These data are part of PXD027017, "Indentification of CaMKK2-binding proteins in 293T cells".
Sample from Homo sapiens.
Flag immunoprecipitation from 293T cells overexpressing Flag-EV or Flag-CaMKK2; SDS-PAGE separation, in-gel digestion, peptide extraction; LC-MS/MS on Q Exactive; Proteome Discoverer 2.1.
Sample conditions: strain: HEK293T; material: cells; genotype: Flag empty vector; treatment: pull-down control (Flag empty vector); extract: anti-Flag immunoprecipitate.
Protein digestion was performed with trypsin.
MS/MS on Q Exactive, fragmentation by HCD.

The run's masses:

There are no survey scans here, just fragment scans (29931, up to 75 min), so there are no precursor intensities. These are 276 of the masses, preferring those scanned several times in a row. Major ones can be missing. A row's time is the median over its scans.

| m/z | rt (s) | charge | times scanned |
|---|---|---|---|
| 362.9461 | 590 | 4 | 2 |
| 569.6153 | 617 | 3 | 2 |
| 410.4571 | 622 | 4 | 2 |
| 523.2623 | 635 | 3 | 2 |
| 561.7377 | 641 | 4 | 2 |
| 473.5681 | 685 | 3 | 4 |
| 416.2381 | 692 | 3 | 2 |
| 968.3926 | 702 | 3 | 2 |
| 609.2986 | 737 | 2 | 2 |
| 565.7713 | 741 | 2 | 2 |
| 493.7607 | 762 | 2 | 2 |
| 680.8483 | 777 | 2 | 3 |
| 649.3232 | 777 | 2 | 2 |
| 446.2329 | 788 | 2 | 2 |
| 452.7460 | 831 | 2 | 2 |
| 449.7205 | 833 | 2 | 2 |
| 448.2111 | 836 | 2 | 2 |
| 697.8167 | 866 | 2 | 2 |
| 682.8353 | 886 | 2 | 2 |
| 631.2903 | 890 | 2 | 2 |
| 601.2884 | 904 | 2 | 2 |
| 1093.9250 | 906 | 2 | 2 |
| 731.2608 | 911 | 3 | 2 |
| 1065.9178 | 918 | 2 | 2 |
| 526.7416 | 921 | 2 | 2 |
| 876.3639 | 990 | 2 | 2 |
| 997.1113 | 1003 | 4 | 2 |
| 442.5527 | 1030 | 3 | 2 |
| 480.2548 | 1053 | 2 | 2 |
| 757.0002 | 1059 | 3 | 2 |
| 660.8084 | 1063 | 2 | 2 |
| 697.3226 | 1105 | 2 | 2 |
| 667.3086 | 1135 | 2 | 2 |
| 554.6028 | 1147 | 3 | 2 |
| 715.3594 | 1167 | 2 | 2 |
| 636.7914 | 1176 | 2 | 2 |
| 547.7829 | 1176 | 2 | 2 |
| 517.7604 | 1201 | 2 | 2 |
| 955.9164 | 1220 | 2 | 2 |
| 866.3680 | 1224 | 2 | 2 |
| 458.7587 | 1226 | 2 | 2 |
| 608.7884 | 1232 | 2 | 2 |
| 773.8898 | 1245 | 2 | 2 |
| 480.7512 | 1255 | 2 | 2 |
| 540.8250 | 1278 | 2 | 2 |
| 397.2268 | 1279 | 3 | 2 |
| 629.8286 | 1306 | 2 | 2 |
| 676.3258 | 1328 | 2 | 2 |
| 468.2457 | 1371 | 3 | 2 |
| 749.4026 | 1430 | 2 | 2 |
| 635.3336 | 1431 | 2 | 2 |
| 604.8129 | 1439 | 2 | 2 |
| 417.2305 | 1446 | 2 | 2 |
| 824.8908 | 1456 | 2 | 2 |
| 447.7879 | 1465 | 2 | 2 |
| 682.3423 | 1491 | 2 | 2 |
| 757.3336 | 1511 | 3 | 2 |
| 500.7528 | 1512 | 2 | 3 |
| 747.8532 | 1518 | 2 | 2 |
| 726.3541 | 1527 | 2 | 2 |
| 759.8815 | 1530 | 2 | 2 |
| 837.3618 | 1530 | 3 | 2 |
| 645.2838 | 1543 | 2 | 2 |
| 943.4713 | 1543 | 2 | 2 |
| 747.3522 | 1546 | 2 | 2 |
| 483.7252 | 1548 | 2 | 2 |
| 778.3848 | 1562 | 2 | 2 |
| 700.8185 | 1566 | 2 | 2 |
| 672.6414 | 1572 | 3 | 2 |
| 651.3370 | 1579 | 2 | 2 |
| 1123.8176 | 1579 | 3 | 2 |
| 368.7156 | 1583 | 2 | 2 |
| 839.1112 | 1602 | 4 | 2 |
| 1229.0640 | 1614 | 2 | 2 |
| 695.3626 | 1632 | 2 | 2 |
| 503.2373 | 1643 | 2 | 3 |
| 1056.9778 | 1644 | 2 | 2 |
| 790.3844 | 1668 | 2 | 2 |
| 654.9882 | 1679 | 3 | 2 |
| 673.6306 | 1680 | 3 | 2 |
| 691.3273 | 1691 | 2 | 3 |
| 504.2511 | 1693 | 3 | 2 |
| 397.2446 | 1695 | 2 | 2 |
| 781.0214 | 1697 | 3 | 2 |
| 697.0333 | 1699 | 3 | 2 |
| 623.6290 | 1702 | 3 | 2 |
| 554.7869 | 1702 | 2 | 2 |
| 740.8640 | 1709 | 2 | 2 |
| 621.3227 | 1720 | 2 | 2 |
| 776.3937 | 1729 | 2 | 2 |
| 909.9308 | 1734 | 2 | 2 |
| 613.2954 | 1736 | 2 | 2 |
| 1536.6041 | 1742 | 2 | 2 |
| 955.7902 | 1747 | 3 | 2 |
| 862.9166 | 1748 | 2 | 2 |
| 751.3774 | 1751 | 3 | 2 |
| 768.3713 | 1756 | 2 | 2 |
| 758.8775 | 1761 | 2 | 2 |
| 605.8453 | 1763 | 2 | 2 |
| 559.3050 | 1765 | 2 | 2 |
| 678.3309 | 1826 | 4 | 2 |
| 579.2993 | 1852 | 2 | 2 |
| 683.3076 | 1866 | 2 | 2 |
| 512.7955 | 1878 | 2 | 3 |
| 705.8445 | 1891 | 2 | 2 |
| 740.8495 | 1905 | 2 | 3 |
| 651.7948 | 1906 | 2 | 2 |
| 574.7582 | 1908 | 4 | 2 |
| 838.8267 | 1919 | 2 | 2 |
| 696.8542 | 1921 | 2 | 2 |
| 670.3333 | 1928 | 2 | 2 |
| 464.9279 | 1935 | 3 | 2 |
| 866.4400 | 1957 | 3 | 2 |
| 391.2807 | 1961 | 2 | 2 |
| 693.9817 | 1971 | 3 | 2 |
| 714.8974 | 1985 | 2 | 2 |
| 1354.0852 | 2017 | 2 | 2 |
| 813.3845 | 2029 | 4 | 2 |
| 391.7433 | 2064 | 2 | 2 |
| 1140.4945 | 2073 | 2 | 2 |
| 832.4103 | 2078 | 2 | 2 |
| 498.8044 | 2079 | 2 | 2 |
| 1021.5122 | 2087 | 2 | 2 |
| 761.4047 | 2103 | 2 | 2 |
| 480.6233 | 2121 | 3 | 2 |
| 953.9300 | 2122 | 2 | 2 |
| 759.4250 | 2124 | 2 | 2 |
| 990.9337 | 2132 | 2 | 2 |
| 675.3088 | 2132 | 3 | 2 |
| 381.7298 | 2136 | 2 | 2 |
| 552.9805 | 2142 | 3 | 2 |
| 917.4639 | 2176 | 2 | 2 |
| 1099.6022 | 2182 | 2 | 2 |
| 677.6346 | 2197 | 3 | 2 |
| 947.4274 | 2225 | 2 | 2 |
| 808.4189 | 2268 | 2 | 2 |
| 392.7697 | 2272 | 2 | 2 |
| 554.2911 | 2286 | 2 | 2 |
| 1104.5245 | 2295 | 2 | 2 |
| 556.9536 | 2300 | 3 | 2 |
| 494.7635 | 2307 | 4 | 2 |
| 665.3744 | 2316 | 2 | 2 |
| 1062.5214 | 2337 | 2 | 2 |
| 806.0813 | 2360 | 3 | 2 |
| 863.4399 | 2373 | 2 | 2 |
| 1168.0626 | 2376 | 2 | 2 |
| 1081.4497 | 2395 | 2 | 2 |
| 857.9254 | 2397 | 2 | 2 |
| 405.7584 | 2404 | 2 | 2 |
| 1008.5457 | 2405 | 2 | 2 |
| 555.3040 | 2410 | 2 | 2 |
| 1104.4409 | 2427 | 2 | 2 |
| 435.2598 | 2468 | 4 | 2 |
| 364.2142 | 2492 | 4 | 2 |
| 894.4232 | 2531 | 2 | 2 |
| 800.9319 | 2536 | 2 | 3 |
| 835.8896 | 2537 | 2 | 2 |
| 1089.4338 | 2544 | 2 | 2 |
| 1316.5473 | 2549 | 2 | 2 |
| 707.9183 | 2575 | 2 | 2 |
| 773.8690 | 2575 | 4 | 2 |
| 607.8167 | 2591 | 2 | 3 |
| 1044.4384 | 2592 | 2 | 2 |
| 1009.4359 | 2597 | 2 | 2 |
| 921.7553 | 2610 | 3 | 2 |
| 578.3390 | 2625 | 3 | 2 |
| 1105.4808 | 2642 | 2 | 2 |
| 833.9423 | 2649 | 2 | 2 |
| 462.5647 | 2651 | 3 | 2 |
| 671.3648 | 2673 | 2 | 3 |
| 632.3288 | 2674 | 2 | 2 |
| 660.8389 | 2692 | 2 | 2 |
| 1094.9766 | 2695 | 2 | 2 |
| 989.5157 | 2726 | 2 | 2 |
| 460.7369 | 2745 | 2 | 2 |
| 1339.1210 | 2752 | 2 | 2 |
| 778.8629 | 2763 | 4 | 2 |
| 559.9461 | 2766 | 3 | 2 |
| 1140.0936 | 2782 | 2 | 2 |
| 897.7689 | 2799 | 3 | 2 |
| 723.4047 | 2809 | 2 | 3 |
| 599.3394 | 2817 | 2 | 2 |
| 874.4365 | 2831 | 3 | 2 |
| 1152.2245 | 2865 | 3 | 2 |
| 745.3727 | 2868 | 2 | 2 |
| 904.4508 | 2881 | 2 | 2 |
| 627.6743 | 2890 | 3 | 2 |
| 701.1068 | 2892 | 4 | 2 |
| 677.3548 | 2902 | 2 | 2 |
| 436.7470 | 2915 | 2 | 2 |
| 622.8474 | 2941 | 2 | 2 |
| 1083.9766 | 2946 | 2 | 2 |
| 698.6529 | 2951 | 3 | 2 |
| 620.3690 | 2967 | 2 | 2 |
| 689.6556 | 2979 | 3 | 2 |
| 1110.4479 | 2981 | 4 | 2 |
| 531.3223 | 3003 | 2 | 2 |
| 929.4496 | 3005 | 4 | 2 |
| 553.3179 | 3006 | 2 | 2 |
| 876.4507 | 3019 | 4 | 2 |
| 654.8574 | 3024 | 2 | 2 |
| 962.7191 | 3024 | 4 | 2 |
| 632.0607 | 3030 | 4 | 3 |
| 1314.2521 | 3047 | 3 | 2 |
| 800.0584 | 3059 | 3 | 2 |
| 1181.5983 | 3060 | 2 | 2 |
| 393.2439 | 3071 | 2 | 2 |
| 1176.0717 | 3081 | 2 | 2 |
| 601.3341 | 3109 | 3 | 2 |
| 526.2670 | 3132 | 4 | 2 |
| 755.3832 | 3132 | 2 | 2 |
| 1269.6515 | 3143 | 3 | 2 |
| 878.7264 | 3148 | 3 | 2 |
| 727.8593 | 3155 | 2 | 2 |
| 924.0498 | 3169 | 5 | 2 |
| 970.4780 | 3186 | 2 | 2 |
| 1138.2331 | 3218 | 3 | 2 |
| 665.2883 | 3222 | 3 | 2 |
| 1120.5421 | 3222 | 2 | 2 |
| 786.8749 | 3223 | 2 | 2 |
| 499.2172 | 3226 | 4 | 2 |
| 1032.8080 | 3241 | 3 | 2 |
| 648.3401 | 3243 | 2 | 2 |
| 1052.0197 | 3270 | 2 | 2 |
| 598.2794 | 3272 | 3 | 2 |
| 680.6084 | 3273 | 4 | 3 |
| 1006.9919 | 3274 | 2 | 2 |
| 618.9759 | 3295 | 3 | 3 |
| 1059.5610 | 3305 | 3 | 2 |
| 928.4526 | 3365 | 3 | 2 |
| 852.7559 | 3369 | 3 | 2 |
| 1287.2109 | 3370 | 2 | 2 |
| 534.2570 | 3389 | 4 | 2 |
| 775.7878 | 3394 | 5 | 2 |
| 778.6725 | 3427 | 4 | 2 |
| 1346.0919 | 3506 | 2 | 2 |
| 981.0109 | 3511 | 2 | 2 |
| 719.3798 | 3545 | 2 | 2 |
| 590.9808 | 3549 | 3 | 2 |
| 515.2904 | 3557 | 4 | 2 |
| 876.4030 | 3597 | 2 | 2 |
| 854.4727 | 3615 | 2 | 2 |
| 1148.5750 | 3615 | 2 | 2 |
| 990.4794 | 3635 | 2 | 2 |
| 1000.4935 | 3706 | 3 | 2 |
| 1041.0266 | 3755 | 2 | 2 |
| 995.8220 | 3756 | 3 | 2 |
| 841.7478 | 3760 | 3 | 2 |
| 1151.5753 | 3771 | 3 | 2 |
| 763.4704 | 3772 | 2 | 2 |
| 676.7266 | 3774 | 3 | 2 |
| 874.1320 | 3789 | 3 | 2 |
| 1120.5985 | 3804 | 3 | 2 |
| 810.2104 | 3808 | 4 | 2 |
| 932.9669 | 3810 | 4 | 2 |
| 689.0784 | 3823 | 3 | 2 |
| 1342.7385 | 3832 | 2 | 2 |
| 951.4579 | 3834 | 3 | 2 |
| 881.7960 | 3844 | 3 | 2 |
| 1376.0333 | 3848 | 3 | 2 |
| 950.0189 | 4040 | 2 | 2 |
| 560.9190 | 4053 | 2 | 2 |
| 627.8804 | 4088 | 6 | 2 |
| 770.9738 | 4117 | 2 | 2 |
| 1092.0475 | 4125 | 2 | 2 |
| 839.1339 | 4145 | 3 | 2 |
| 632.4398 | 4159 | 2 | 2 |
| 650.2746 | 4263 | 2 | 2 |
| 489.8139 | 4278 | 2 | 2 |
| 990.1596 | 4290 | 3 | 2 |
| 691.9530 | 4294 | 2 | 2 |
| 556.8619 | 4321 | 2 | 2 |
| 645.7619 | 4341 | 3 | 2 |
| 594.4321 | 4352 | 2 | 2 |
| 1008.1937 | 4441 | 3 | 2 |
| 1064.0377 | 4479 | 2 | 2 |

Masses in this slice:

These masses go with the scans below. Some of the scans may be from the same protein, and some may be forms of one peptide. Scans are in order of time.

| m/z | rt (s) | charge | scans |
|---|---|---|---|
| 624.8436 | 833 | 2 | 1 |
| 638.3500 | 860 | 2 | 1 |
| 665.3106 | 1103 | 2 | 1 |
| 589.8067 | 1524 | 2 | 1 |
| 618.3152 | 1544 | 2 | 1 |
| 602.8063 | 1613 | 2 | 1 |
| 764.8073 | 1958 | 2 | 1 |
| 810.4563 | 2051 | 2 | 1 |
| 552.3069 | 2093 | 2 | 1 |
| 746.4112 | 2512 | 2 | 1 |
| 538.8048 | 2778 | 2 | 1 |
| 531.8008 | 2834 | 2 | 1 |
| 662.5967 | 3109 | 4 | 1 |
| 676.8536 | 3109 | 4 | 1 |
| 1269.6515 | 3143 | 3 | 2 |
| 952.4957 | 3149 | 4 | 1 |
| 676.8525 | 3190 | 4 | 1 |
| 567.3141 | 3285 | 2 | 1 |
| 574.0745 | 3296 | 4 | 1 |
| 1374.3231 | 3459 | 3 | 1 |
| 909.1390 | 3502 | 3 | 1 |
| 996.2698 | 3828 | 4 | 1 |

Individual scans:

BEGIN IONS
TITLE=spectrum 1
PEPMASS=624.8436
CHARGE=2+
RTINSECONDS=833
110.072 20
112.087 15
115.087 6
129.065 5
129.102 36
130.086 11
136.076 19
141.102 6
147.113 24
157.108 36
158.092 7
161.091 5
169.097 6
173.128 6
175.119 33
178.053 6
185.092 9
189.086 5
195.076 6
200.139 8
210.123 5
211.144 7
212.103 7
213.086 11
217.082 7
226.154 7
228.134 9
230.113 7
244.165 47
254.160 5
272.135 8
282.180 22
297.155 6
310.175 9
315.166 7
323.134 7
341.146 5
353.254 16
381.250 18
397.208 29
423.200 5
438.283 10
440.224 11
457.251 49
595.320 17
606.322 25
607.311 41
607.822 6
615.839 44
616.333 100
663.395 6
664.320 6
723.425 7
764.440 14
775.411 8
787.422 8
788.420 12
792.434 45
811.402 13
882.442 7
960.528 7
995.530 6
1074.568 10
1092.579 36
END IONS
Rank 1: RPLAPQEPANR (prob. 0.99)
Protein: Coiled-coil and C2 domain-containing protein 1B (CC2D1B, Q5T0F9)
What each peak is: 616.333 (precursor-NH3^2) | 457.251 (y4) | 792.434 (b7) | 615.839 (precursor-H2O^2) | 1092.579 (y10) | 157.108 (y1-H2O) | 175.119 (y1) | 282.180 (internal PLA) | 112.087 (imm(R-NH3)) | 764.440 (a7) | 811.402 (y7) | 440.224 (y4-NH3) | 438.283 (b4) | 1074.568 (b10) | 775.411 (b7-NH3) | 272.135 (y2-NH3) | 882.442 (y8) | 158.092 (y1-NH3) | 211.144 (internal PL) | 960.528 (b9) | 169.097 (internal AP) | 297.155 (internal APQ) | 663.395 (b6) | 141.102 (internal AP-CO) | 995.530 (y9) | 254.160 (b2)

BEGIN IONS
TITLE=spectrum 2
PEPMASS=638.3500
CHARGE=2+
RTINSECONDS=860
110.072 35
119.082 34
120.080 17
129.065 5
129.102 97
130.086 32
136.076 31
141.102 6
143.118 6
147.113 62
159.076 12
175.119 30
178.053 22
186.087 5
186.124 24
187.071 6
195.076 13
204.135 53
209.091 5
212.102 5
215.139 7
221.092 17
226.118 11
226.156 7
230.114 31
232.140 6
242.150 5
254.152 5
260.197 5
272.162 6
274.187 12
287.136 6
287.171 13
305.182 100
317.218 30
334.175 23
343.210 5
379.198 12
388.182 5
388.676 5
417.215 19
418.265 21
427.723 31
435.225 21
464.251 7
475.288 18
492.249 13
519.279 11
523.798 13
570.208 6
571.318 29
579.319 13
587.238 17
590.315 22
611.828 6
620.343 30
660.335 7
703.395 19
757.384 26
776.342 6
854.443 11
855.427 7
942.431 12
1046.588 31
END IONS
Rank 1: TQGTK(cam)IASDGLK (prob. 0.90)
Protein: Small ribosomal subunit protein eS1 (RPS3A, P61247)
What each peak is: 129.102 (y1-H2O) | 147.113 (y1) | 130.086 (y1-NH3) | 1046.588 (y10) | 230.114 (b2) | 317.218 (y3) | 590.315 (y6) | 703.395 (y7) | 523.798 (y10^2) | 579.319 (y11-NH3^2) | 519.279 (y5) | 272.162 (internal IAS) | 287.136 (b3) | 254.152 (internal IAS-H2O) | 212.102 (b2-H2O) | 260.197 (y2) | 388.182 (b4)

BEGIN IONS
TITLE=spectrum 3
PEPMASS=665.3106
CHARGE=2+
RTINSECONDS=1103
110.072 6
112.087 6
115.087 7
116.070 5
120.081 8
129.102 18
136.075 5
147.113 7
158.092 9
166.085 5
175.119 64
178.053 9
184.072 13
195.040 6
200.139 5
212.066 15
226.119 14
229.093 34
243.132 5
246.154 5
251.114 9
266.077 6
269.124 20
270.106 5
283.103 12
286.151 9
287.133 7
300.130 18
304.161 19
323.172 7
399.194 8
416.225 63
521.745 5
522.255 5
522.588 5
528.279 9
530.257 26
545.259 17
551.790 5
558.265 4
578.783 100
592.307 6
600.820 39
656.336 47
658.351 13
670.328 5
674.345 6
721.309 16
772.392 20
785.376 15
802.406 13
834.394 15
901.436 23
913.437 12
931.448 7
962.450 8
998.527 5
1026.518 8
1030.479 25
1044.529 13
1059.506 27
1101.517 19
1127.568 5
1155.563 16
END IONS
Rank 1: NNAEENLEPSGR (prob. 0.90)
Protein: OTU domain-containing protein 3 (OTUD3, Q5T2D3)
What each peak is: 175.119 (y1) | 416.225 (y4) | 229.093 (b2) | 1030.479 (y9) | 901.436 (y8) | 772.392 (y7) | 1101.517 (y10) | 300.130 (b3) | 212.066 (b2-NH3) | 658.351 (y6) | 283.103 (b3-NH3) | 158.092 (y1-NH3) | 399.194 (y4-NH3) | 112.087 (imm(R-NH3))
Probable second peptide in the scan: ERLEQEQLER (2+, m/z 665.34): 286.151 (b2) | 304.161 (y2) | 528.279 (b4) | 656.336 (b5) | 674.345 (y5) | 785.376 (b6) | 802.406 (y6) | 913.437 (b7) | 931.448 (y7) | 1026.518 (b8) | 1044.529 (y8) | 1155.563 (b9)

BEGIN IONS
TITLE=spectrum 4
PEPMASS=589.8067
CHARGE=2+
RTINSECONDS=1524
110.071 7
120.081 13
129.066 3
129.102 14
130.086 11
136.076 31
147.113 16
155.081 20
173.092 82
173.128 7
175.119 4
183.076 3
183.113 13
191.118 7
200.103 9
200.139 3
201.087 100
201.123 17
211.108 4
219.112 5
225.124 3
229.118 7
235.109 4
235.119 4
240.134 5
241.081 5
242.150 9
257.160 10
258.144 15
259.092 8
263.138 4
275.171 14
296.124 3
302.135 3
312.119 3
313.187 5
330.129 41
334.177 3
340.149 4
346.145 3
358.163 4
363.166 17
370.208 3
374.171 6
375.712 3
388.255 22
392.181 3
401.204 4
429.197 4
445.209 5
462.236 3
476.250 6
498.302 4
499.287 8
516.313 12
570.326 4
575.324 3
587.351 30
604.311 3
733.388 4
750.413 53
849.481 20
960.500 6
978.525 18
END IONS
Rank 1: AEEVYAQLQK (prob. 0.99)
Protein: Coiled-coil and C2 domain-containing protein 1B (CC2D1B, Q5T0F9)
What each peak is: 201.087 (b2) | 173.092 (a2) | 750.413 (y6) | 330.129 (b3) | 136.076 (imm(Y)) | 587.351 (y5) | 388.255 (y3) | 849.481 (y7) | 978.525 (y8) | 363.166 (internal YAQ) | 201.123 (internal EV-CO) | 147.113 (y1) | 258.144 (y2-NH3) | 129.102 (y1-H2O) | 275.171 (y2) | 516.313 (y4) | 130.086 (y1-NH3) | 257.160 (y2-H2O) | 200.103 (internal AQ) | 242.150 (internal QL) | 259.092 (internal EE) | 499.287 (y4-NH3) | 229.118 (internal EV) | 374.171 (internal EVY-H2O) | 476.250 (internal YAQL) | 313.187 (internal AQL) | 241.081 (internal EE-H2O) | 429.197 (b4) | 733.388 (y6-NH3) | 358.163 (internal EEV) | 401.204 (a4) | 340.149 (internal EEV-H2O) | 498.302 (y4-H2O) | 211.108 (internal EV-H2O) | 263.138 (internal VY) | 570.326 (y5-NH3) | 235.109 (internal YA) | 183.076 (b2-H2O) | 462.236 (internal VYAQ) | 312.119 (b3-H2O) | 370.208 (internal QLQ) | 375.712 (y6^2) | 302.135 (a3) | 392.181 (internal EVY) | 334.177 (internal VYA)

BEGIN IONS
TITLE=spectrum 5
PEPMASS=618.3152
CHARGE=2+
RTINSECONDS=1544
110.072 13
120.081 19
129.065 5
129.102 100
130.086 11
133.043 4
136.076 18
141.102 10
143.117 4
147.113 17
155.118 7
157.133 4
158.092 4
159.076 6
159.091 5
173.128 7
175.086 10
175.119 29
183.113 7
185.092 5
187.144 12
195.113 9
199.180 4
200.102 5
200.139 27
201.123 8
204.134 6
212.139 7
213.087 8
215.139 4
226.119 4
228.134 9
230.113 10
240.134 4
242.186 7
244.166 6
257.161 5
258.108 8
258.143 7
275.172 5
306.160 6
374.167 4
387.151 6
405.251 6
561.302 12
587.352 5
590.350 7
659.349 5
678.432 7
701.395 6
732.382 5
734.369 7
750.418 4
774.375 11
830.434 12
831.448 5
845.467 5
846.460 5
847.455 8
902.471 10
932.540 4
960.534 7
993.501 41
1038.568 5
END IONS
Compared with scan 4, the neutral mass is about 57.02 Da heavier. The peaks in common include scan 4's y1, y2, y5 and y6. Shifted by that mass: scan 4's b2 to 258.108, b3 to 387.151.
Rank 1: (cam)-AEEVYAQLQK (prob. 0.65) or AE(cam)EVYAQLQK (prob. 0.10)
Protein: Coiled-coil and C2 domain-containing protein 1B (CC2D1B, Q5T0F9), if the peptide is right
What each peak is for the first candidate: 129.102 (y1-H2O) | 136.076 (imm(Y)) | 147.113 (y1) | 130.086 (y1-NH3) | 230.113 (a2) | 258.108 (b2) | 258.143 (y2-NH3) | 387.151 (b3) | 257.161 (y2-H2O) | 587.352 (y5) | 275.172 (y2) | 129.065 (b1) | 750.418 (y6)

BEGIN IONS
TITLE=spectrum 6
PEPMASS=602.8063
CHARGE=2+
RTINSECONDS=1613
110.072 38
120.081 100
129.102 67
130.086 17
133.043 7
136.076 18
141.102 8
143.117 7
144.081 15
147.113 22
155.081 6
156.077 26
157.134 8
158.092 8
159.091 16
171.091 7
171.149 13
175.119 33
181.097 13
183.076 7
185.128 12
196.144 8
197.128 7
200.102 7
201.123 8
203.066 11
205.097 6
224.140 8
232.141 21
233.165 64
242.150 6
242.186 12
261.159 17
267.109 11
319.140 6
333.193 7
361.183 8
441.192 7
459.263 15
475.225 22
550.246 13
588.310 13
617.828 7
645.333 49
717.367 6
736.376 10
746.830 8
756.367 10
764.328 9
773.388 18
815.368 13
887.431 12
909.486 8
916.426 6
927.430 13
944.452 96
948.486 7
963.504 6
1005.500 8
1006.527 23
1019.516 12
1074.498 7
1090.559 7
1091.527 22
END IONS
Rank 1: IFGNQGLNEGR (prob. 0.99)
Protein: OTU domain-containing protein 3 (OTUD3, Q5T2D3)
What each peak is: 120.081 (imm(F)) | 944.452 (y9) | 233.165 (a2) | 645.333 (y6) | 175.119 (y1) | 475.225 (y4) | 1091.527 (y10) | 232.141 (y2) | 773.388 (y7) | 261.159 (b2) | 588.310 (y5) | 927.430 (y9-NH3) | 887.431 (y8) | 756.367 (y7-NH3) | 361.183 (y3) | 158.092 (y1-NH3) | 1074.498 (y10-NH3) | 205.097 (internal FG) | 319.140 (internal FGN)

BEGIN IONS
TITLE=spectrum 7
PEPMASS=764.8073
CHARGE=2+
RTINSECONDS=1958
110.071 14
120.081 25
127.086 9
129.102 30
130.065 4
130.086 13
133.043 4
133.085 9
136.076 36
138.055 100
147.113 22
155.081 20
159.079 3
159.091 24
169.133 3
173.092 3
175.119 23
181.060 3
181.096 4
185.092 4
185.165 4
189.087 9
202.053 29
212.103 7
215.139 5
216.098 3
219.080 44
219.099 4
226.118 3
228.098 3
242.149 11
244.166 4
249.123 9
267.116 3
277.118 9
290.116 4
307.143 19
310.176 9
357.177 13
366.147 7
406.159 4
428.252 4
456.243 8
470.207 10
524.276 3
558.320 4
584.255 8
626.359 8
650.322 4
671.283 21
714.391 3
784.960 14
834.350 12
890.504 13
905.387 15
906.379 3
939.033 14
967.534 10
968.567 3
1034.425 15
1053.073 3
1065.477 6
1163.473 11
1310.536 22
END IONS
Rank 1: AM(ox)FEEAYSNYC(cam)K (prob. 0.99)
Protein: Atypical kinase COQ8A, mitochondrial (COQ8A, Q8NI60)
What each peak is: 219.080 (b2) | 136.076 (imm(Y)) | 129.102 (y1-H2O) | 120.081 (imm(F)) | 147.113 (y1) | 1310.536 (y10) | 671.283 (y5) | 155.081 (b2-CH4SO) | 307.143 (y2) | 1034.425 (y8) | 905.387 (y7) | 130.086 (y1-NH3) | 834.350 (y6) | 1163.473 (y9) | 470.207 (y3) | 584.255 (y4) | 366.147 (b3) | 133.043 (imm(C(cam))) | 290.116 (y2-NH3) | 406.159 (internal FEE)

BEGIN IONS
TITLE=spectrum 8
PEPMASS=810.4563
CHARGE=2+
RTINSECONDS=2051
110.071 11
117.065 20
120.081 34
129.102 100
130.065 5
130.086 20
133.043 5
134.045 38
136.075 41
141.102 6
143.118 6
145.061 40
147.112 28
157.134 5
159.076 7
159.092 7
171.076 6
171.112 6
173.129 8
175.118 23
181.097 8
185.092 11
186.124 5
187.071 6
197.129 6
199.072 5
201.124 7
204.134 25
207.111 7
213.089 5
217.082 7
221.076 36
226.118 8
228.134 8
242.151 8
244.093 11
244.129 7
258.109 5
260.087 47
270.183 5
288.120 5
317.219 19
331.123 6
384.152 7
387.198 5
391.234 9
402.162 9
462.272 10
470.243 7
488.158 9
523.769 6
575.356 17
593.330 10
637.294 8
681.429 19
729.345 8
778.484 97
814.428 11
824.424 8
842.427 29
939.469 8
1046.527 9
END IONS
Rank 1: KINEDEIPPPVALGK (prob. 0.90)
Protein: Coiled-coil and C2 domain-containing protein 1B (CC2D1B, Q5T0F9)
What each peak is: 129.102 (y1-H2O) | 778.484 (y8) | 842.427 (b7) | 147.112 (y1) | 204.134 (y2) | 130.086 (y1-NH3) | 317.219 (y3) | 681.429 (y7) | 575.356 (internal PPPVAL) | 814.428 (a7) | 462.272 (internal PPPVA) | 391.234 (internal PPPV) | 242.151 (internal ALG) | 824.424 (b7-H2O) | 939.469 (b8) | 729.345 (b6) | 470.243 (b8^2) | 186.124 (y2-H2O)

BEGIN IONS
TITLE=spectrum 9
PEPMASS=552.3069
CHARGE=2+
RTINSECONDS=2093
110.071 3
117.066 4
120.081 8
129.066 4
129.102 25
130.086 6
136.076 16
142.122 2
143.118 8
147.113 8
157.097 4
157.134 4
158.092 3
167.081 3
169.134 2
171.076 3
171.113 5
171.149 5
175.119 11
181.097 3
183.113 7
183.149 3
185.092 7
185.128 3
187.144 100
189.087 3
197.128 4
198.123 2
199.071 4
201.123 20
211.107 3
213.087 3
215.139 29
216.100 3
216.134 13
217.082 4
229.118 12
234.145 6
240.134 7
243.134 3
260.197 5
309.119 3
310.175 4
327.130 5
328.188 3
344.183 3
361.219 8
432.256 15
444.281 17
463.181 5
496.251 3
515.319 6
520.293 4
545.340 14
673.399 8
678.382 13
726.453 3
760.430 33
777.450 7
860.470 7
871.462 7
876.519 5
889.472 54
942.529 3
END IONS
Rank 1: TLESQLASVR (prob. 0.99)
Protein: Coiled-coil and C2 domain-containing protein 1B (CC2D1B, Q5T0F9)
What each peak is: 187.144 (a2) | 889.472 (y8) | 760.430 (y7) | 215.139 (b2) | 432.256 (y4) | 545.340 (y5) | 175.119 (y1) | 673.399 (y6) | 361.219 (y3) | 871.462 (y8-H2O) | 197.128 (b2-H2O) | 217.082 (internal ES) | 157.134 (internal LA-CO) | 199.071 (internal ES-H2O) | 344.183 (b3) | 243.134 (internal LE) | 216.100 (internal SQ) | 189.087 (internal ES-CO) | 158.092 (y1-NH3) | 185.128 (internal LA)

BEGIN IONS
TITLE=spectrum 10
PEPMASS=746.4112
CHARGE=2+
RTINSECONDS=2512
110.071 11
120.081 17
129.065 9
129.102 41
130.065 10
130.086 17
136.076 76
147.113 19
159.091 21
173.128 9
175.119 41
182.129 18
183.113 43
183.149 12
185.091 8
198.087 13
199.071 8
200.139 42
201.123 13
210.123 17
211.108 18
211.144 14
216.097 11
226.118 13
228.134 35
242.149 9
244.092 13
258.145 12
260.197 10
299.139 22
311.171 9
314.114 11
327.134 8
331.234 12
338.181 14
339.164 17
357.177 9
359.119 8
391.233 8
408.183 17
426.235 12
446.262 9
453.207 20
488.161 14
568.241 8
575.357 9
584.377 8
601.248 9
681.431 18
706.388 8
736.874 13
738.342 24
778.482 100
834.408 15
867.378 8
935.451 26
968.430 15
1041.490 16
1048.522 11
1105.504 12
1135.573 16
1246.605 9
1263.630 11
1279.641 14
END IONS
Relative to scan 8, the neutral mass is about 128.09 Da lighter. Shared peaks include that scan's y1, y7 and y8. Moved by the same mass: that scan's b6 to 601.248 (b5 here).
Rank 1: INEDEIPPPVALGK (prob. 0.90)
Protein: Coiled-coil and C2 domain-containing protein 1B (CC2D1B, Q5T0F9)
What each peak is: 778.482 (y8) | 200.139 (a2) | 129.102 (y1-H2O) | 228.134 (b2) | 147.113 (y1) | 211.108 (b2-NH3) | 681.431 (y7) | 339.164 (b3-H2O) | 130.086 (y1-NH3) | 210.123 (b2-H2O) | 488.161 (internal NEDE) | 601.248 (b5) | 575.357 (internal PPPVAL) | 357.177 (b3) | 242.149 (internal ALG) | 584.377 (y6) | 391.233 (internal PPPV) | 359.119 (internal NED)
Probable second peptide in the scan: QVQSLTC(cam)EVDALK (2+, m/z 745.88): 260.197 (y2) | 331.234 (y3) | 446.262 (y4) | 834.408 (y7) | 935.451 (y8) | 1135.573 (y10) | 1263.630 (y11)

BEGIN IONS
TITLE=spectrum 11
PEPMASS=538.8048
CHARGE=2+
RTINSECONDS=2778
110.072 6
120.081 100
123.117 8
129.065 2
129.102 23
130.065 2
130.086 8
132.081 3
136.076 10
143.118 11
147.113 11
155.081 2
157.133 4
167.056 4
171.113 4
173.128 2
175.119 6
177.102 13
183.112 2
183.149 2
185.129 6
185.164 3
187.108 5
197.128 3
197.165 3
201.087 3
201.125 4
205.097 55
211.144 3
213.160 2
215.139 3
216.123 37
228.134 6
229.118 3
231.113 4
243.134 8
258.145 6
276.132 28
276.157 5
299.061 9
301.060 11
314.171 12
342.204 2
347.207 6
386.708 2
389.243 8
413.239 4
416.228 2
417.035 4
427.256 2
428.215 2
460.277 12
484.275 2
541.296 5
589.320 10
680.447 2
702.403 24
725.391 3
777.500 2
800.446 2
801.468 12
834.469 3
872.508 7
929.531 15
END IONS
Rank 1: FGAVLEALEK (prob. 0.99)
Protein: Coiled-coil and C2 domain-containing protein 1B (CC2D1B, Q5T0F9)
What each peak is: 120.081 (imm(F)) | 205.097 (b2) | 276.132 (b3) | 702.403 (y6) | 129.102 (y1-H2O) | 929.531 (y9) | 177.102 (a2) | 314.171 (internal LEA) | 460.277 (y4) | 801.468 (y7) | 143.118 (internal AV-CO) | 147.113 (y1) | 589.320 (y5) | 130.086 (y1-NH3) | 389.243 (y3) | 243.134 (internal LE) | 872.508 (y8) | 258.145 (y2-H2O) | 185.129 (internal AL) | 228.134 (internal GAV) | 276.157 (y2) | 157.133 (internal AL-CO) | 413.239 (internal AVLE) | 171.113 (internal AV) | 215.139 (internal LE-CO) | 185.164 (internal VL-CO) | 201.087 (internal EA) | 213.160 (internal VL) | 342.204 (internal VLE) | 427.256 (internal LEAL) | 129.065 (internal GA)

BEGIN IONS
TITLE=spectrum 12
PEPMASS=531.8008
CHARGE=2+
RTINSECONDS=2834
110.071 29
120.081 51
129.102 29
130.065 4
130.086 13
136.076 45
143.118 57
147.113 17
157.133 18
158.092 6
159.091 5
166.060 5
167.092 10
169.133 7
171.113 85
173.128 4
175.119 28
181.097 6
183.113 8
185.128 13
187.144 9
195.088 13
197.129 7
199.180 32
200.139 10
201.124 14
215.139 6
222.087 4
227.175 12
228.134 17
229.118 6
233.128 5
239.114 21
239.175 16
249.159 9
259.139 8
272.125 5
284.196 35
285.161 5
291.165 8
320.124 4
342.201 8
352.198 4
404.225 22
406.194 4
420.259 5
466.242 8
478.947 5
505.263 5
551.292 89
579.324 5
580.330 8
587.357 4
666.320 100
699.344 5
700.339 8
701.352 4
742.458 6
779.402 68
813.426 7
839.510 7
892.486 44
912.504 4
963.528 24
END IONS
Rank 1: VALLDFGATR (prob. 0.99)
Protein: Atypical kinase COQ8A, mitochondrial (COQ8A, Q8NI60)
What each peak is: 666.320 (y6) | 551.292 (y5) | 171.113 (b2) | 779.402 (y7) | 143.118 (a2) | 120.081 (imm(F)) | 892.486 (y8) | 284.196 (b3) | 199.180 (internal LL-CO) | 175.119 (y1) | 963.528 (y9) | 404.225 (y4) | 157.133 (internal AL-CO) | 201.124 (internal LD-CO) | 185.128 (internal AL) | 227.175 (internal LL) | 342.201 (internal LLD) | 259.139 (y2-NH3) | 229.118 (internal LD) | 158.092 (y1-NH3) | 320.124 (internal DFG)

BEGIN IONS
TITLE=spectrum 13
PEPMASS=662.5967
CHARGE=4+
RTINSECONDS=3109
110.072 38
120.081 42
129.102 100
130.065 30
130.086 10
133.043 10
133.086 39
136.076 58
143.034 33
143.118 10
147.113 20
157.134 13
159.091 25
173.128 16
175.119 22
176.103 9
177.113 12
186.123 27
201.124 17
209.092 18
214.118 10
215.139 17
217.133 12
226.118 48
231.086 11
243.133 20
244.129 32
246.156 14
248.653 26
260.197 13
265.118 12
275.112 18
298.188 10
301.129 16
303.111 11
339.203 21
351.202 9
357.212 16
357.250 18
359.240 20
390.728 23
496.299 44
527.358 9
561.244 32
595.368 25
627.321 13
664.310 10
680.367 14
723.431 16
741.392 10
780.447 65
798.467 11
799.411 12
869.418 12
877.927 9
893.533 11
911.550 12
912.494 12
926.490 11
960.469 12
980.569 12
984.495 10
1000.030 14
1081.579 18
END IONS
Rank 1: DKLEYFEERPFAAASIGQVHLAR (prob. 0.99)
Protein: Atypical kinase COQ8A, mitochondrial (COQ8A, Q8NI60)
What each peak is: 780.447 (y7) | 136.076 (imm(Y)) | 226.118 (b2-H2O) | 496.299 (y4) | 120.081 (imm(F)) | 110.072 (imm(H)) | 244.129 (b2) | 248.653 (y4^2) | 595.368 (y5) | 390.728 (y7^2) | 175.119 (y1) | 339.203 (b3-H2O) | 359.240 (y3) | 243.133 (internal LE) | 215.139 (internal LE-CO) | 201.124 (internal SI) | 173.128 (internal SI-CO) | 357.212 (b3) | 723.431 (y6) | 1000.030 (y18^2) | 246.156 (y2) | 869.418 (b15-NH3^2) | 980.569 (y9) | 926.490 (y17^2) | 893.533 (y8) | 214.118 (internal AAA) | 298.188 (y5^2) | 351.202 (y10^3) | 877.927 (b15^2)

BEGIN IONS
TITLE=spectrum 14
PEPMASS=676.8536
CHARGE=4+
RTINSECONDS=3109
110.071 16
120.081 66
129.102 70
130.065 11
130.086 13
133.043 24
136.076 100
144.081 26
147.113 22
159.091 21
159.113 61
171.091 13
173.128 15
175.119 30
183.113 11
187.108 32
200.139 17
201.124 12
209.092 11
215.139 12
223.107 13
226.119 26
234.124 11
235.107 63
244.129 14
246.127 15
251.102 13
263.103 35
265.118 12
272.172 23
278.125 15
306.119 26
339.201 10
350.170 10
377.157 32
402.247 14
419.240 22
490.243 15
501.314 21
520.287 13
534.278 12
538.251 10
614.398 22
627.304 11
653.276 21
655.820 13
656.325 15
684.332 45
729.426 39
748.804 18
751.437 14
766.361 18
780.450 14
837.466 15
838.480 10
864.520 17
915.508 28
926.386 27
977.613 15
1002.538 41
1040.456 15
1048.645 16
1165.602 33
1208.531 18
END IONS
Rank 1: DKLEYFEERPFAAASIGQVH(cam)LAR (prob. 0.35)
Protein: Atypical kinase COQ8A, mitochondrial (COQ8A, Q8NI60), if the peptide is right
What each peak is: 136.076 (imm(Y)) | 120.081 (imm(F)) | 1165.602 (y20-H2O^2) | 175.119 (y1) | 226.119 (b2-H2O) | 419.240 (y7^2) | 110.071 (imm(H)) | 837.466 (y7) | 244.129 (b2) | 780.450 (y6) | 339.201 (b3-H2O)

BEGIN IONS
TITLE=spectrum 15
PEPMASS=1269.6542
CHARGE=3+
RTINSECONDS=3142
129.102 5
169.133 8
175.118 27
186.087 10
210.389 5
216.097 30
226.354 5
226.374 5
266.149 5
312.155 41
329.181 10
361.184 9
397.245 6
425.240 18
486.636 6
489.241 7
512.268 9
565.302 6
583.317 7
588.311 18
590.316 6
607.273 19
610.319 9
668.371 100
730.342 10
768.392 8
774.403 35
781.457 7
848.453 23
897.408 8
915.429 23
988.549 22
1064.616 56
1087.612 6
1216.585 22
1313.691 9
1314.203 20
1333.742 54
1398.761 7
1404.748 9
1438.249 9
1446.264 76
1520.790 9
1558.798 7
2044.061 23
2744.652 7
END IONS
Rank 1: GQPVDLSAM(ox)PPAPEDLKPQQASQAPTAPSVIPPAVER isolated at M+1 (prob. 0.90)
Protein: Coiled-coil and C2 domain-containing protein 1B (CC2D1B, Q5T0F9)
What each peak is: 668.371 (y6) | 1446.264 (y28^2) | 1064.616 (y10) | 1333.742 (y13) | 312.155 (internal PVD) | 216.097 (internal SQ) | 175.118 (y1) | 2044.061 (y20) | 915.429 (b9) | 1314.203 (y25^2 iso1) | 607.273 (internal PPAPED) | 425.240 (internal PVDL) | 186.087 (b2) | 512.268 (internal PVDLS) | 1313.691 (y25^2) | 610.319 (b6) | 897.408 (b9-H2O) | 768.392 (b8) | 781.457 (y7) | 397.245 (internal PSVI) | 266.149 (internal PPA)

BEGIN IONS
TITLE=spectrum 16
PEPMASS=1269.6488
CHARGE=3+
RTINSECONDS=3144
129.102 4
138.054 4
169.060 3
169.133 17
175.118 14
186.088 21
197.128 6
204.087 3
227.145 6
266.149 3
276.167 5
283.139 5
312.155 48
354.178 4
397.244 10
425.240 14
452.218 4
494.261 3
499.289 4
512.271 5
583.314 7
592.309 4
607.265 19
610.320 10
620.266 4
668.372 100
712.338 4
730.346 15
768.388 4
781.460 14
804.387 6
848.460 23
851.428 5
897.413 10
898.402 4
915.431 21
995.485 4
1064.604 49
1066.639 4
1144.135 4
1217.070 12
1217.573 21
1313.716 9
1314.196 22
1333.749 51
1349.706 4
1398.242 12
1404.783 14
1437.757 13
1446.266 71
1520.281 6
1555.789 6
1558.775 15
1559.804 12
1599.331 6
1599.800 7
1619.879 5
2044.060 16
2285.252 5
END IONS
Rank 1: GQPVDLSAM(ox)PPAPEDLKPQ(deam)QASQAPTAPSVIPPAVER (prob. 0.35) or GQPVDLSAM(ox)PPAPEDLKPQQ(deam)ASQAPTAPSVIPPAVER (prob. 0.35)
Protein: Coiled-coil and C2 domain-containing protein 1B (CC2D1B, Q5T0F9), if the peptide is right
What each peak is for the first candidate: 668.372 (y6) | 1333.749 (y13) | 1064.604 (y10) | 312.155 (internal PVD) | 1314.196 (y25^2) | 915.431 (b9) | 186.088 (b2) | 169.133 (internal PV-CO) | 1404.783 (y14) | 781.460 (y7) | 425.240 (internal PVDL) | 175.118 (y1) | 1437.757 (y28-H2O^2) | 1398.242 (y27^2) | 397.244 (internal PSVI) | 610.320 (b6) | 897.413 (b9-H2O) | 1599.331 (y31^2) | 197.128 (internal PV) | 1520.281 (y29^2) | 1555.789 (y30^2) | 851.428 (b9-CH4SO) | 512.271 (internal PVDLS) | 1619.879 (y16) | 283.139 (b3) | 768.388 (b8) | 898.402 (b9-NH3) | 1349.706 (y26^2) | 592.309 (b6-H2O) | 494.261 (internal PPAVE) | 169.060 (b2-NH3) | 266.149 (internal PPA)

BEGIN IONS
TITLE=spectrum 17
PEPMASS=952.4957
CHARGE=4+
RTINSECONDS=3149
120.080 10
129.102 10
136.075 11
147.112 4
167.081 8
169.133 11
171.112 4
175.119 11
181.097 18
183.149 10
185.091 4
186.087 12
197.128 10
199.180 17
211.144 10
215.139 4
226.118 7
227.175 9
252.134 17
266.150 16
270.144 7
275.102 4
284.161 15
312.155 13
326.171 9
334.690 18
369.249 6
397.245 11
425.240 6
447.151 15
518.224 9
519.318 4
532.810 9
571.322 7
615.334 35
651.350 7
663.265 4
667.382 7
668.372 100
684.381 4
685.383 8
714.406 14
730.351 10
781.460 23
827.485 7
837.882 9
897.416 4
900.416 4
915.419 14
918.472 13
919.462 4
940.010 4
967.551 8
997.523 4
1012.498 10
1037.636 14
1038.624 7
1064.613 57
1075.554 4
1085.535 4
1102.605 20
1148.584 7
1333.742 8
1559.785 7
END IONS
Rank 1: GQPVDLSAM(ox)PPAPEDLKPQQASQAPTAPSVIPPAVER isolated at M+1 (prob. 0.85)
Protein: Coiled-coil and C2 domain-containing protein 1B (CC2D1B, Q5T0F9)
What each peak is: 668.372 (y6) | 1064.613 (y10) | 781.460 (y7) | 334.690 (y6^2) | 252.134 (internal APT-H2O) | 266.150 (internal PPA) | 284.161 (internal PSV) | 915.419 (b9) | 312.155 (internal PVD) | 186.087 (b2) | 397.245 (internal PSVI) | 175.119 (y1) | 532.810 (y10^2) | 326.171 (y6-NH3^2) | 1333.742 (y13) | 967.551 (y9) | 571.322 (y5) | 651.350 (y6-NH3) | 270.144 (internal APT) | 667.382 (y13^2) | 425.240 (internal PVDL) | 897.416 (b9-H2O) | 1085.535 (b21-NH3^2)

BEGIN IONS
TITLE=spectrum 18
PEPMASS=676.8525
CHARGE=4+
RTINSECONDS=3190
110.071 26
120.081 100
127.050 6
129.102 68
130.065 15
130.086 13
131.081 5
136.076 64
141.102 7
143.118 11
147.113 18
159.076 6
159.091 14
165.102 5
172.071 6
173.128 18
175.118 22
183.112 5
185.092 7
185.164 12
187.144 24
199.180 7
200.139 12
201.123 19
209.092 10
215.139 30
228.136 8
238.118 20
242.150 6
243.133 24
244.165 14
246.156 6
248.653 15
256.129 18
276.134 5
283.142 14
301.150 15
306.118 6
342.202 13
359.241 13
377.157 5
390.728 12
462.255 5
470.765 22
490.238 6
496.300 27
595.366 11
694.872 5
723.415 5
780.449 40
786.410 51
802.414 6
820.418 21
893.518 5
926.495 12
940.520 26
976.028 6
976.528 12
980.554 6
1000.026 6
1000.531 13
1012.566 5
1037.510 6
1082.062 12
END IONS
Rank 1: (cam)-DKLEYFEERPFAAASIGQVHLAR (prob. 0.35) or DK(cam)LEYFEERPFAAASIGQVHLAR (prob. 0.20) or D(cam)KLEYFEERPFAAASIGQVHLAR (prob. 0.20)
Protein: Atypical kinase COQ8A, mitochondrial (COQ8A, Q8NI60), if the peptide is right
What each peak is for the first candidate: 120.081 (imm(F)) | 136.076 (imm(Y)) | 780.449 (y7) | 215.139 (internal LE-CO) | 496.300 (y4) | 110.071 (imm(H)) | 243.133 (internal LE) | 175.118 (y1) | 820.418 (b21^3) | 201.123 (internal SI) | 173.128 (internal SI-CO) | 301.150 (b2) | 248.653 (y4^2) | 283.142 (b2-H2O) | 1000.531 (y18^2 iso1) | 359.241 (y3) | 390.728 (y7^2) | 926.495 (y17^2) | 595.366 (y5) | 159.076 (internal AS) | 246.156 (y2) | 1000.026 (y18^2) | 980.554 (y9) | 723.415 (y6) | 131.081 (internal AS-CO) | 183.112 (internal SI-H2O) | 893.518 (y8)

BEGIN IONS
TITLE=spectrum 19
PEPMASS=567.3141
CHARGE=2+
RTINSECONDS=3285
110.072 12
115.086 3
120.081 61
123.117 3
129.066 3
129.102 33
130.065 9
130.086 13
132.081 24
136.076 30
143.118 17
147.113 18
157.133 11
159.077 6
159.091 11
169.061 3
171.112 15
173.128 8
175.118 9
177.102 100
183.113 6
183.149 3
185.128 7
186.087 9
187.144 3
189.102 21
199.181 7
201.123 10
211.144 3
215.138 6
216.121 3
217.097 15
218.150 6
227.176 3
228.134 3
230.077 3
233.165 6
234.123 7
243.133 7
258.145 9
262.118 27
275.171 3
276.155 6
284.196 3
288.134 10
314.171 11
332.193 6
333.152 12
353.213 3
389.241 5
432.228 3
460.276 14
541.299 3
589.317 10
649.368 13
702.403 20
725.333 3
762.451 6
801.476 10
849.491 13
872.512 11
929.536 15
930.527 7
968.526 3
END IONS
Relative to scan 11, this peptide measures about 57.02 Da heavier. Shared peaks include that scan's y2, y3, y4, y5, y6, y7, y8 and y9. Moved by the same mass: that scan's b2 to 262.118, b3 to 333.152.
Rank 1: (cam)-FGAVLEALEK (prob. 0.85)
Protein: Coiled-coil and C2 domain-containing protein 1B (CC2D1B, Q5T0F9)
What each peak is: 177.102 (a1) | 120.081 (imm(F)) | 129.102 (y1-H2O) | 262.118 (b2) | 702.403 (y6) | 147.113 (y1) | 143.118 (internal AV-CO) | 929.536 (y9) | 171.112 (internal AV) | 460.276 (y4) | 130.086 (y1-NH3) | 333.152 (b3) | 872.512 (y8) | 314.171 (internal LEA) | 157.133 (internal AL-CO) | 801.476 (y7) | 589.317 (y5) | 258.145 (y2-H2O) | 234.123 (a2) | 243.133 (internal LE) | 185.128 (internal AL) | 276.155 (y2) | 215.138 (internal LE-CO) | 389.241 (y3) | 228.134 (internal GAV) | 284.196 (internal AVL) | 432.228 (b4) | 129.066 (internal GA)

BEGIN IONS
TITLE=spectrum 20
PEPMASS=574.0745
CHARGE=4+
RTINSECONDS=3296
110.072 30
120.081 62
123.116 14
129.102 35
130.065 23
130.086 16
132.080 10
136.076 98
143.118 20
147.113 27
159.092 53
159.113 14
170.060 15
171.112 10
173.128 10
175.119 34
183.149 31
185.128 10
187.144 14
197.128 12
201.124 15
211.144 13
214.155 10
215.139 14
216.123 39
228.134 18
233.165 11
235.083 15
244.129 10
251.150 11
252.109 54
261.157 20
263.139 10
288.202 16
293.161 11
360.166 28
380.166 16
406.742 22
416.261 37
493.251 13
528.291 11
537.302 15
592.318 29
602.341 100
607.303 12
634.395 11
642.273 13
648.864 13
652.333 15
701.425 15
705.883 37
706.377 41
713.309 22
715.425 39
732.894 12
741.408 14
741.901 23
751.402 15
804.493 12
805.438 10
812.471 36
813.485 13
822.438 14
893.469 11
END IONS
Rank 1: NHQLNVVIHQLNAPLWQIR (prob. 0.99)
Protein: OTU domain-containing protein 3 (OTUD3, Q5T2D3)
What each peak is: 602.341 (y4) | 252.109 (b2) | 159.092 (imm(W)) | 715.425 (y5) | 416.261 (y3) | 705.883 (b12^2) | 812.471 (y6) | 175.119 (y1) | 183.149 (internal PL-CO) | 110.072 (imm(H)) | 592.318 (b10^2) | 406.742 (y6^2) | 228.134 (internal LN) | 288.202 (y2) | 380.166 (b3) | 235.083 (b2-NH3) | 741.408 (b13^2) | 211.144 (internal PL) | 648.864 (b11^2) | 493.251 (b4) | 607.303 (b5) | 732.894 (b13-NH3^2) | 528.291 (b9^2) | 293.161 (y4-NH3^2) | 251.150 (internal IH) | 805.438 (b7)

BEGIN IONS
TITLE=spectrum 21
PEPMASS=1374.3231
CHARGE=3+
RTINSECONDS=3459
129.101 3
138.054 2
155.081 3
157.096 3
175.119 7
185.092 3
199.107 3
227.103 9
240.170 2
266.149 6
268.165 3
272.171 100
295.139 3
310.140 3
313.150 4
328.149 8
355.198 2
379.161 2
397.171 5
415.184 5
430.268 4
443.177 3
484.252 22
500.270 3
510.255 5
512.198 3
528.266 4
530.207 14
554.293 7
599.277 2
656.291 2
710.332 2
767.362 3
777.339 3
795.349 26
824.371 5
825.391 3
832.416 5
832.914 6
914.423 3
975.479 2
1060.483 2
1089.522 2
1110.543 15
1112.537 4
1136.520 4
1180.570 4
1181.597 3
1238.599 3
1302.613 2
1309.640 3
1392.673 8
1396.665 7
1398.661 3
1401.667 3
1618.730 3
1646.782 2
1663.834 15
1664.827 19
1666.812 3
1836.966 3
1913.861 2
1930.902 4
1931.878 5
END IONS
Rank 1: SPETDPPAPPALESDNPSQPETSLPGISAQPVSDLDPDPR (prob. 0.90)
Protein: Coiled-coil and C2 domain-containing protein 1B (CC2D1B, Q5T0F9)
What each peak is: 272.171 (y2) | 795.349 (b8) | 484.252 (y4) | 1664.827 (y16 iso1) | 1110.543 (y10) | 1663.834 (y16) | 530.207 (b5) | 227.103 (internal PE) | 328.149 (internal PET) | 554.293 (internal PGISAQ) | 175.119 (y1) | 1396.665 (y13) | 266.149 (internal PPA) | 832.914 (y16^2 iso1) | 397.171 (b4-H2O) | 415.184 (b4) | 832.416 (y16^2) | 528.266 (internal PETSL) | 313.150 (internal PSQ) | 155.081 (internal PG) | 914.423 (y8) | 1309.640 (y12) | 185.092 (b2) | 512.198 (b5-H2O) | 443.177 (internal PETD) | 310.140 (internal DPP) | 777.339 (b8-H2O) | 1618.730 (b16) | 268.165 (internal LPG) | 295.139 (internal PSQ-H2O) | 1401.667 (y27-NH3^2) | 199.107 (internal PE-CO) | 1238.599 (y11) | 157.096 (a2) | 599.277 (y5) | 1646.782 (y16-NH3) | 1060.483 (b11) | 355.198 (internal SLPG) | 1913.861 (b19-NH3) | 1302.613 (b13)

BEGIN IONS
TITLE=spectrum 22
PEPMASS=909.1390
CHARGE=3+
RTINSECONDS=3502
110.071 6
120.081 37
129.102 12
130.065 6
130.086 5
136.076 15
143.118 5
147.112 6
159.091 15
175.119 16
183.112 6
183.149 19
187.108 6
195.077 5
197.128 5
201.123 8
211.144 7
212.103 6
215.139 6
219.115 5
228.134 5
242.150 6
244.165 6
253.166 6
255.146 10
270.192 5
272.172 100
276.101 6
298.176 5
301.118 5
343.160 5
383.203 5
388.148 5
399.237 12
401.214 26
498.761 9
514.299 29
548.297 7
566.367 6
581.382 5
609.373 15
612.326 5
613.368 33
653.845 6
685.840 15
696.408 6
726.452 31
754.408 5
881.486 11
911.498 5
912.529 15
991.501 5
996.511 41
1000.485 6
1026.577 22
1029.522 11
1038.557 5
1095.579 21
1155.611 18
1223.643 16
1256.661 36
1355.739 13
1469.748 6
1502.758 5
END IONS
Rank 1: LREPLSGQDVQM(ox)VTENWLVLEPR (prob. 0.99)
Protein: Coiled-coil and C2 domain-containing protein 1B (CC2D1B, Q5T0F9)
What each peak is: 272.172 (y2) | 996.511 (b9) | 1256.661 (y10) | 613.368 (y5) | 726.452 (y6) | 514.299 (y4) | 401.214 (y3) | 1026.577 (y8) | 1095.579 (b10) | 183.149 (internal PL-CO) | 1155.611 (y9) | 1223.643 (b11) | 175.119 (y1) | 159.091 (imm(W)) | 912.529 (y7) | 609.373 (b5) | 685.840 (b12^2) | 1355.739 (y11) | 399.237 (b3) | 881.486 (b8) | 255.146 (y2-NH3) | 498.761 (b9^2) | 201.123 (internal LS) | 211.144 (internal PL) | 548.297 (b10^2) | 276.101 (internal QM(ox)) | 1469.748 (b13) | 696.408 (b6) | 253.166 (b2-NH3) | 1000.485 (b17^2) | 183.112 (internal LS-H2O) | 270.192 (b2) | 388.148 (internal SGQD) | 383.203 (y3-H2O) | 1502.758 (y12) | 343.160 (internal QDV) | 228.134 (internal VQ) | 581.382 (a5) | 612.326 (b11^2) | 298.176 (internal PLS)

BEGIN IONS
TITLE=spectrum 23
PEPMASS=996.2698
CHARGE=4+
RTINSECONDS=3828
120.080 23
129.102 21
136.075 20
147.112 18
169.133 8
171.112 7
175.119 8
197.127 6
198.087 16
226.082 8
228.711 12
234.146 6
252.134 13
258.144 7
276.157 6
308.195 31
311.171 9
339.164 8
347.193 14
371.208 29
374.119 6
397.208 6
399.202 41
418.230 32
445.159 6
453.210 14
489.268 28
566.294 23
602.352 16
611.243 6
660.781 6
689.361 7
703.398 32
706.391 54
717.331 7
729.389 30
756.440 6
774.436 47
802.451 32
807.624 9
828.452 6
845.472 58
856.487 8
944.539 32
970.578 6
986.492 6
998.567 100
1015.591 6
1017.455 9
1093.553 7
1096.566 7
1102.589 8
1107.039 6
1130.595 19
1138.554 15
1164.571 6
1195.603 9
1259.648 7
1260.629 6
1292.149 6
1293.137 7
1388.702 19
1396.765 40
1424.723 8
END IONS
Rank 1: KVNFAELPVPPGFPPIPGLESTM(ox)GVEEDAVAATLAAAEK isolated at M+3 (prob. 0.95)
Protein: Coiled-coil and C2 domain-containing protein 1B (CC2D1B, Q5T0F9)
What each peak is: 998.567 (b9) | 845.472 (y9) | 774.436 (y8) | 399.202 (internal PPGF) | 1396.765 (b13) | 418.230 (y4) | 802.451 (b7) | 944.539 (y10) | 703.398 (y7) | 308.195 (internal PPI) | 489.268 (y5) | 120.080 (imm(F)) | 129.102 (y1-H2O) | 1388.702 (y14) | 147.112 (y1) | 602.352 (y6) | 1138.554 (y23^2) | 347.193 (y3) | 252.134 (internal PPG) | 169.133 (internal PV-CO) | 171.112 (internal GL) | 1259.648 (y13) | 689.361 (b6) | 258.144 (y2-H2O) | 445.159 (internal EEDA) | 397.208 (internal PGLE) | 828.452 (y9-NH3) | 197.127 (internal PV) | 1292.149 (y26^2) | 970.578 (a9) | 374.119 (internal EED) | 276.157 (y2)

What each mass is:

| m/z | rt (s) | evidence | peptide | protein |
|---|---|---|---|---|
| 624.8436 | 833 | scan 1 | RPLAPQEPANR | CC2D1B |
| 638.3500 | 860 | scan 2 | TQGTK(cam)IASDGLK | RPS3A |
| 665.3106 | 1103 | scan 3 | NNAEENLEPSGR | OTUD3 |
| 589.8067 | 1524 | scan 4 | AEEVYAQLQK | CC2D1B |
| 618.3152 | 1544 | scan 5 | (cam)-AEEVYAQLQK (uncertain) | CC2D1B, if the peptide is right |
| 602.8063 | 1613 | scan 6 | IFGNQGLNEGR | OTUD3 |
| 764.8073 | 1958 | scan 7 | AM(ox)FEEAYSNYC(cam)K | COQ8A |
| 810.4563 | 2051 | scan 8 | KINEDEIPPPVALGK | CC2D1B |
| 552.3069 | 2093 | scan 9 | TLESQLASVR | CC2D1B |
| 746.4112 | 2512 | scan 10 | INEDEIPPPVALGK | CC2D1B |
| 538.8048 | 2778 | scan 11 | FGAVLEALEK | CC2D1B |
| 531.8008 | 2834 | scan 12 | VALLDFGATR | COQ8A |
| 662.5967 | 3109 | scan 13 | DKLEYFEERPFAAASIGQVHLAR | COQ8A |
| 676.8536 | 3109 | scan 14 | DKLEYFEERPFAAASIGQVH(cam)LAR (only a guess) | COQ8A, if the peptide is right |
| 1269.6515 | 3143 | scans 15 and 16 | GQPVDLSAM(ox)PPAPEDLKPQQASQAPTAPSVIPPAVER isolated at M+1 | CC2D1B |
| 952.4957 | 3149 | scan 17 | GQPVDLSAM(ox)PPAPEDLKPQQASQAPTAPSVIPPAVER isolated at M+1 | CC2D1B |
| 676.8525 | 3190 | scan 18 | (cam)-DKLEYFEERPFAAASIGQVHLAR (only a guess) | COQ8A, if the peptide is right |
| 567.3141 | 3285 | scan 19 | (cam)-FGAVLEALEK | CC2D1B |
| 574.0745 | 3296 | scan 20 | NHQLNVVIHQLNAPLWQIR | OTUD3 |
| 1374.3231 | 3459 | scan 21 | SPETDPPAPPALESDNPSQPETSLPGISAQPVSDLDPDPR | CC2D1B |
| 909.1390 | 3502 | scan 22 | LREPLSGQDVQM(ox)VTENWLVLEPR | CC2D1B |
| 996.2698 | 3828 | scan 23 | KVNFAELPVPPGFPPIPGLESTM(ox)GVEEDAVAATLAAAEK isolated at M+3 | CC2D1B |

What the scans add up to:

- Scans 1, 4, 8, 9, 10, 11, 15, 17, 19, 21, 22 and 23: 10 peptides of Coiled-coil and C2 domain-containing protein 1B (CC2D1B, Q5T0F9). These scans cover residues 202-211, 215-280, 316-362, 433-471, 616-625 and 834-856 of its 858 residues. Scans 5 and 16 may belong here too.
- Scans 3, 6 and 20: 3 peptides of OTU domain-containing protein 3 (OTUD3, Q5T2D3). These scans cover residues 145-163, 278-289 and 307-317 of its 398 residues.
- Scans 7, 12 and 13: 3 peptides of Atypical kinase COQ8A, mitochondrial (COQ8A, Q8NI60). These scans cover residues 326-348, 503-512 and 631-642 of its 647 residues. Scans 14 and 18 may belong here too.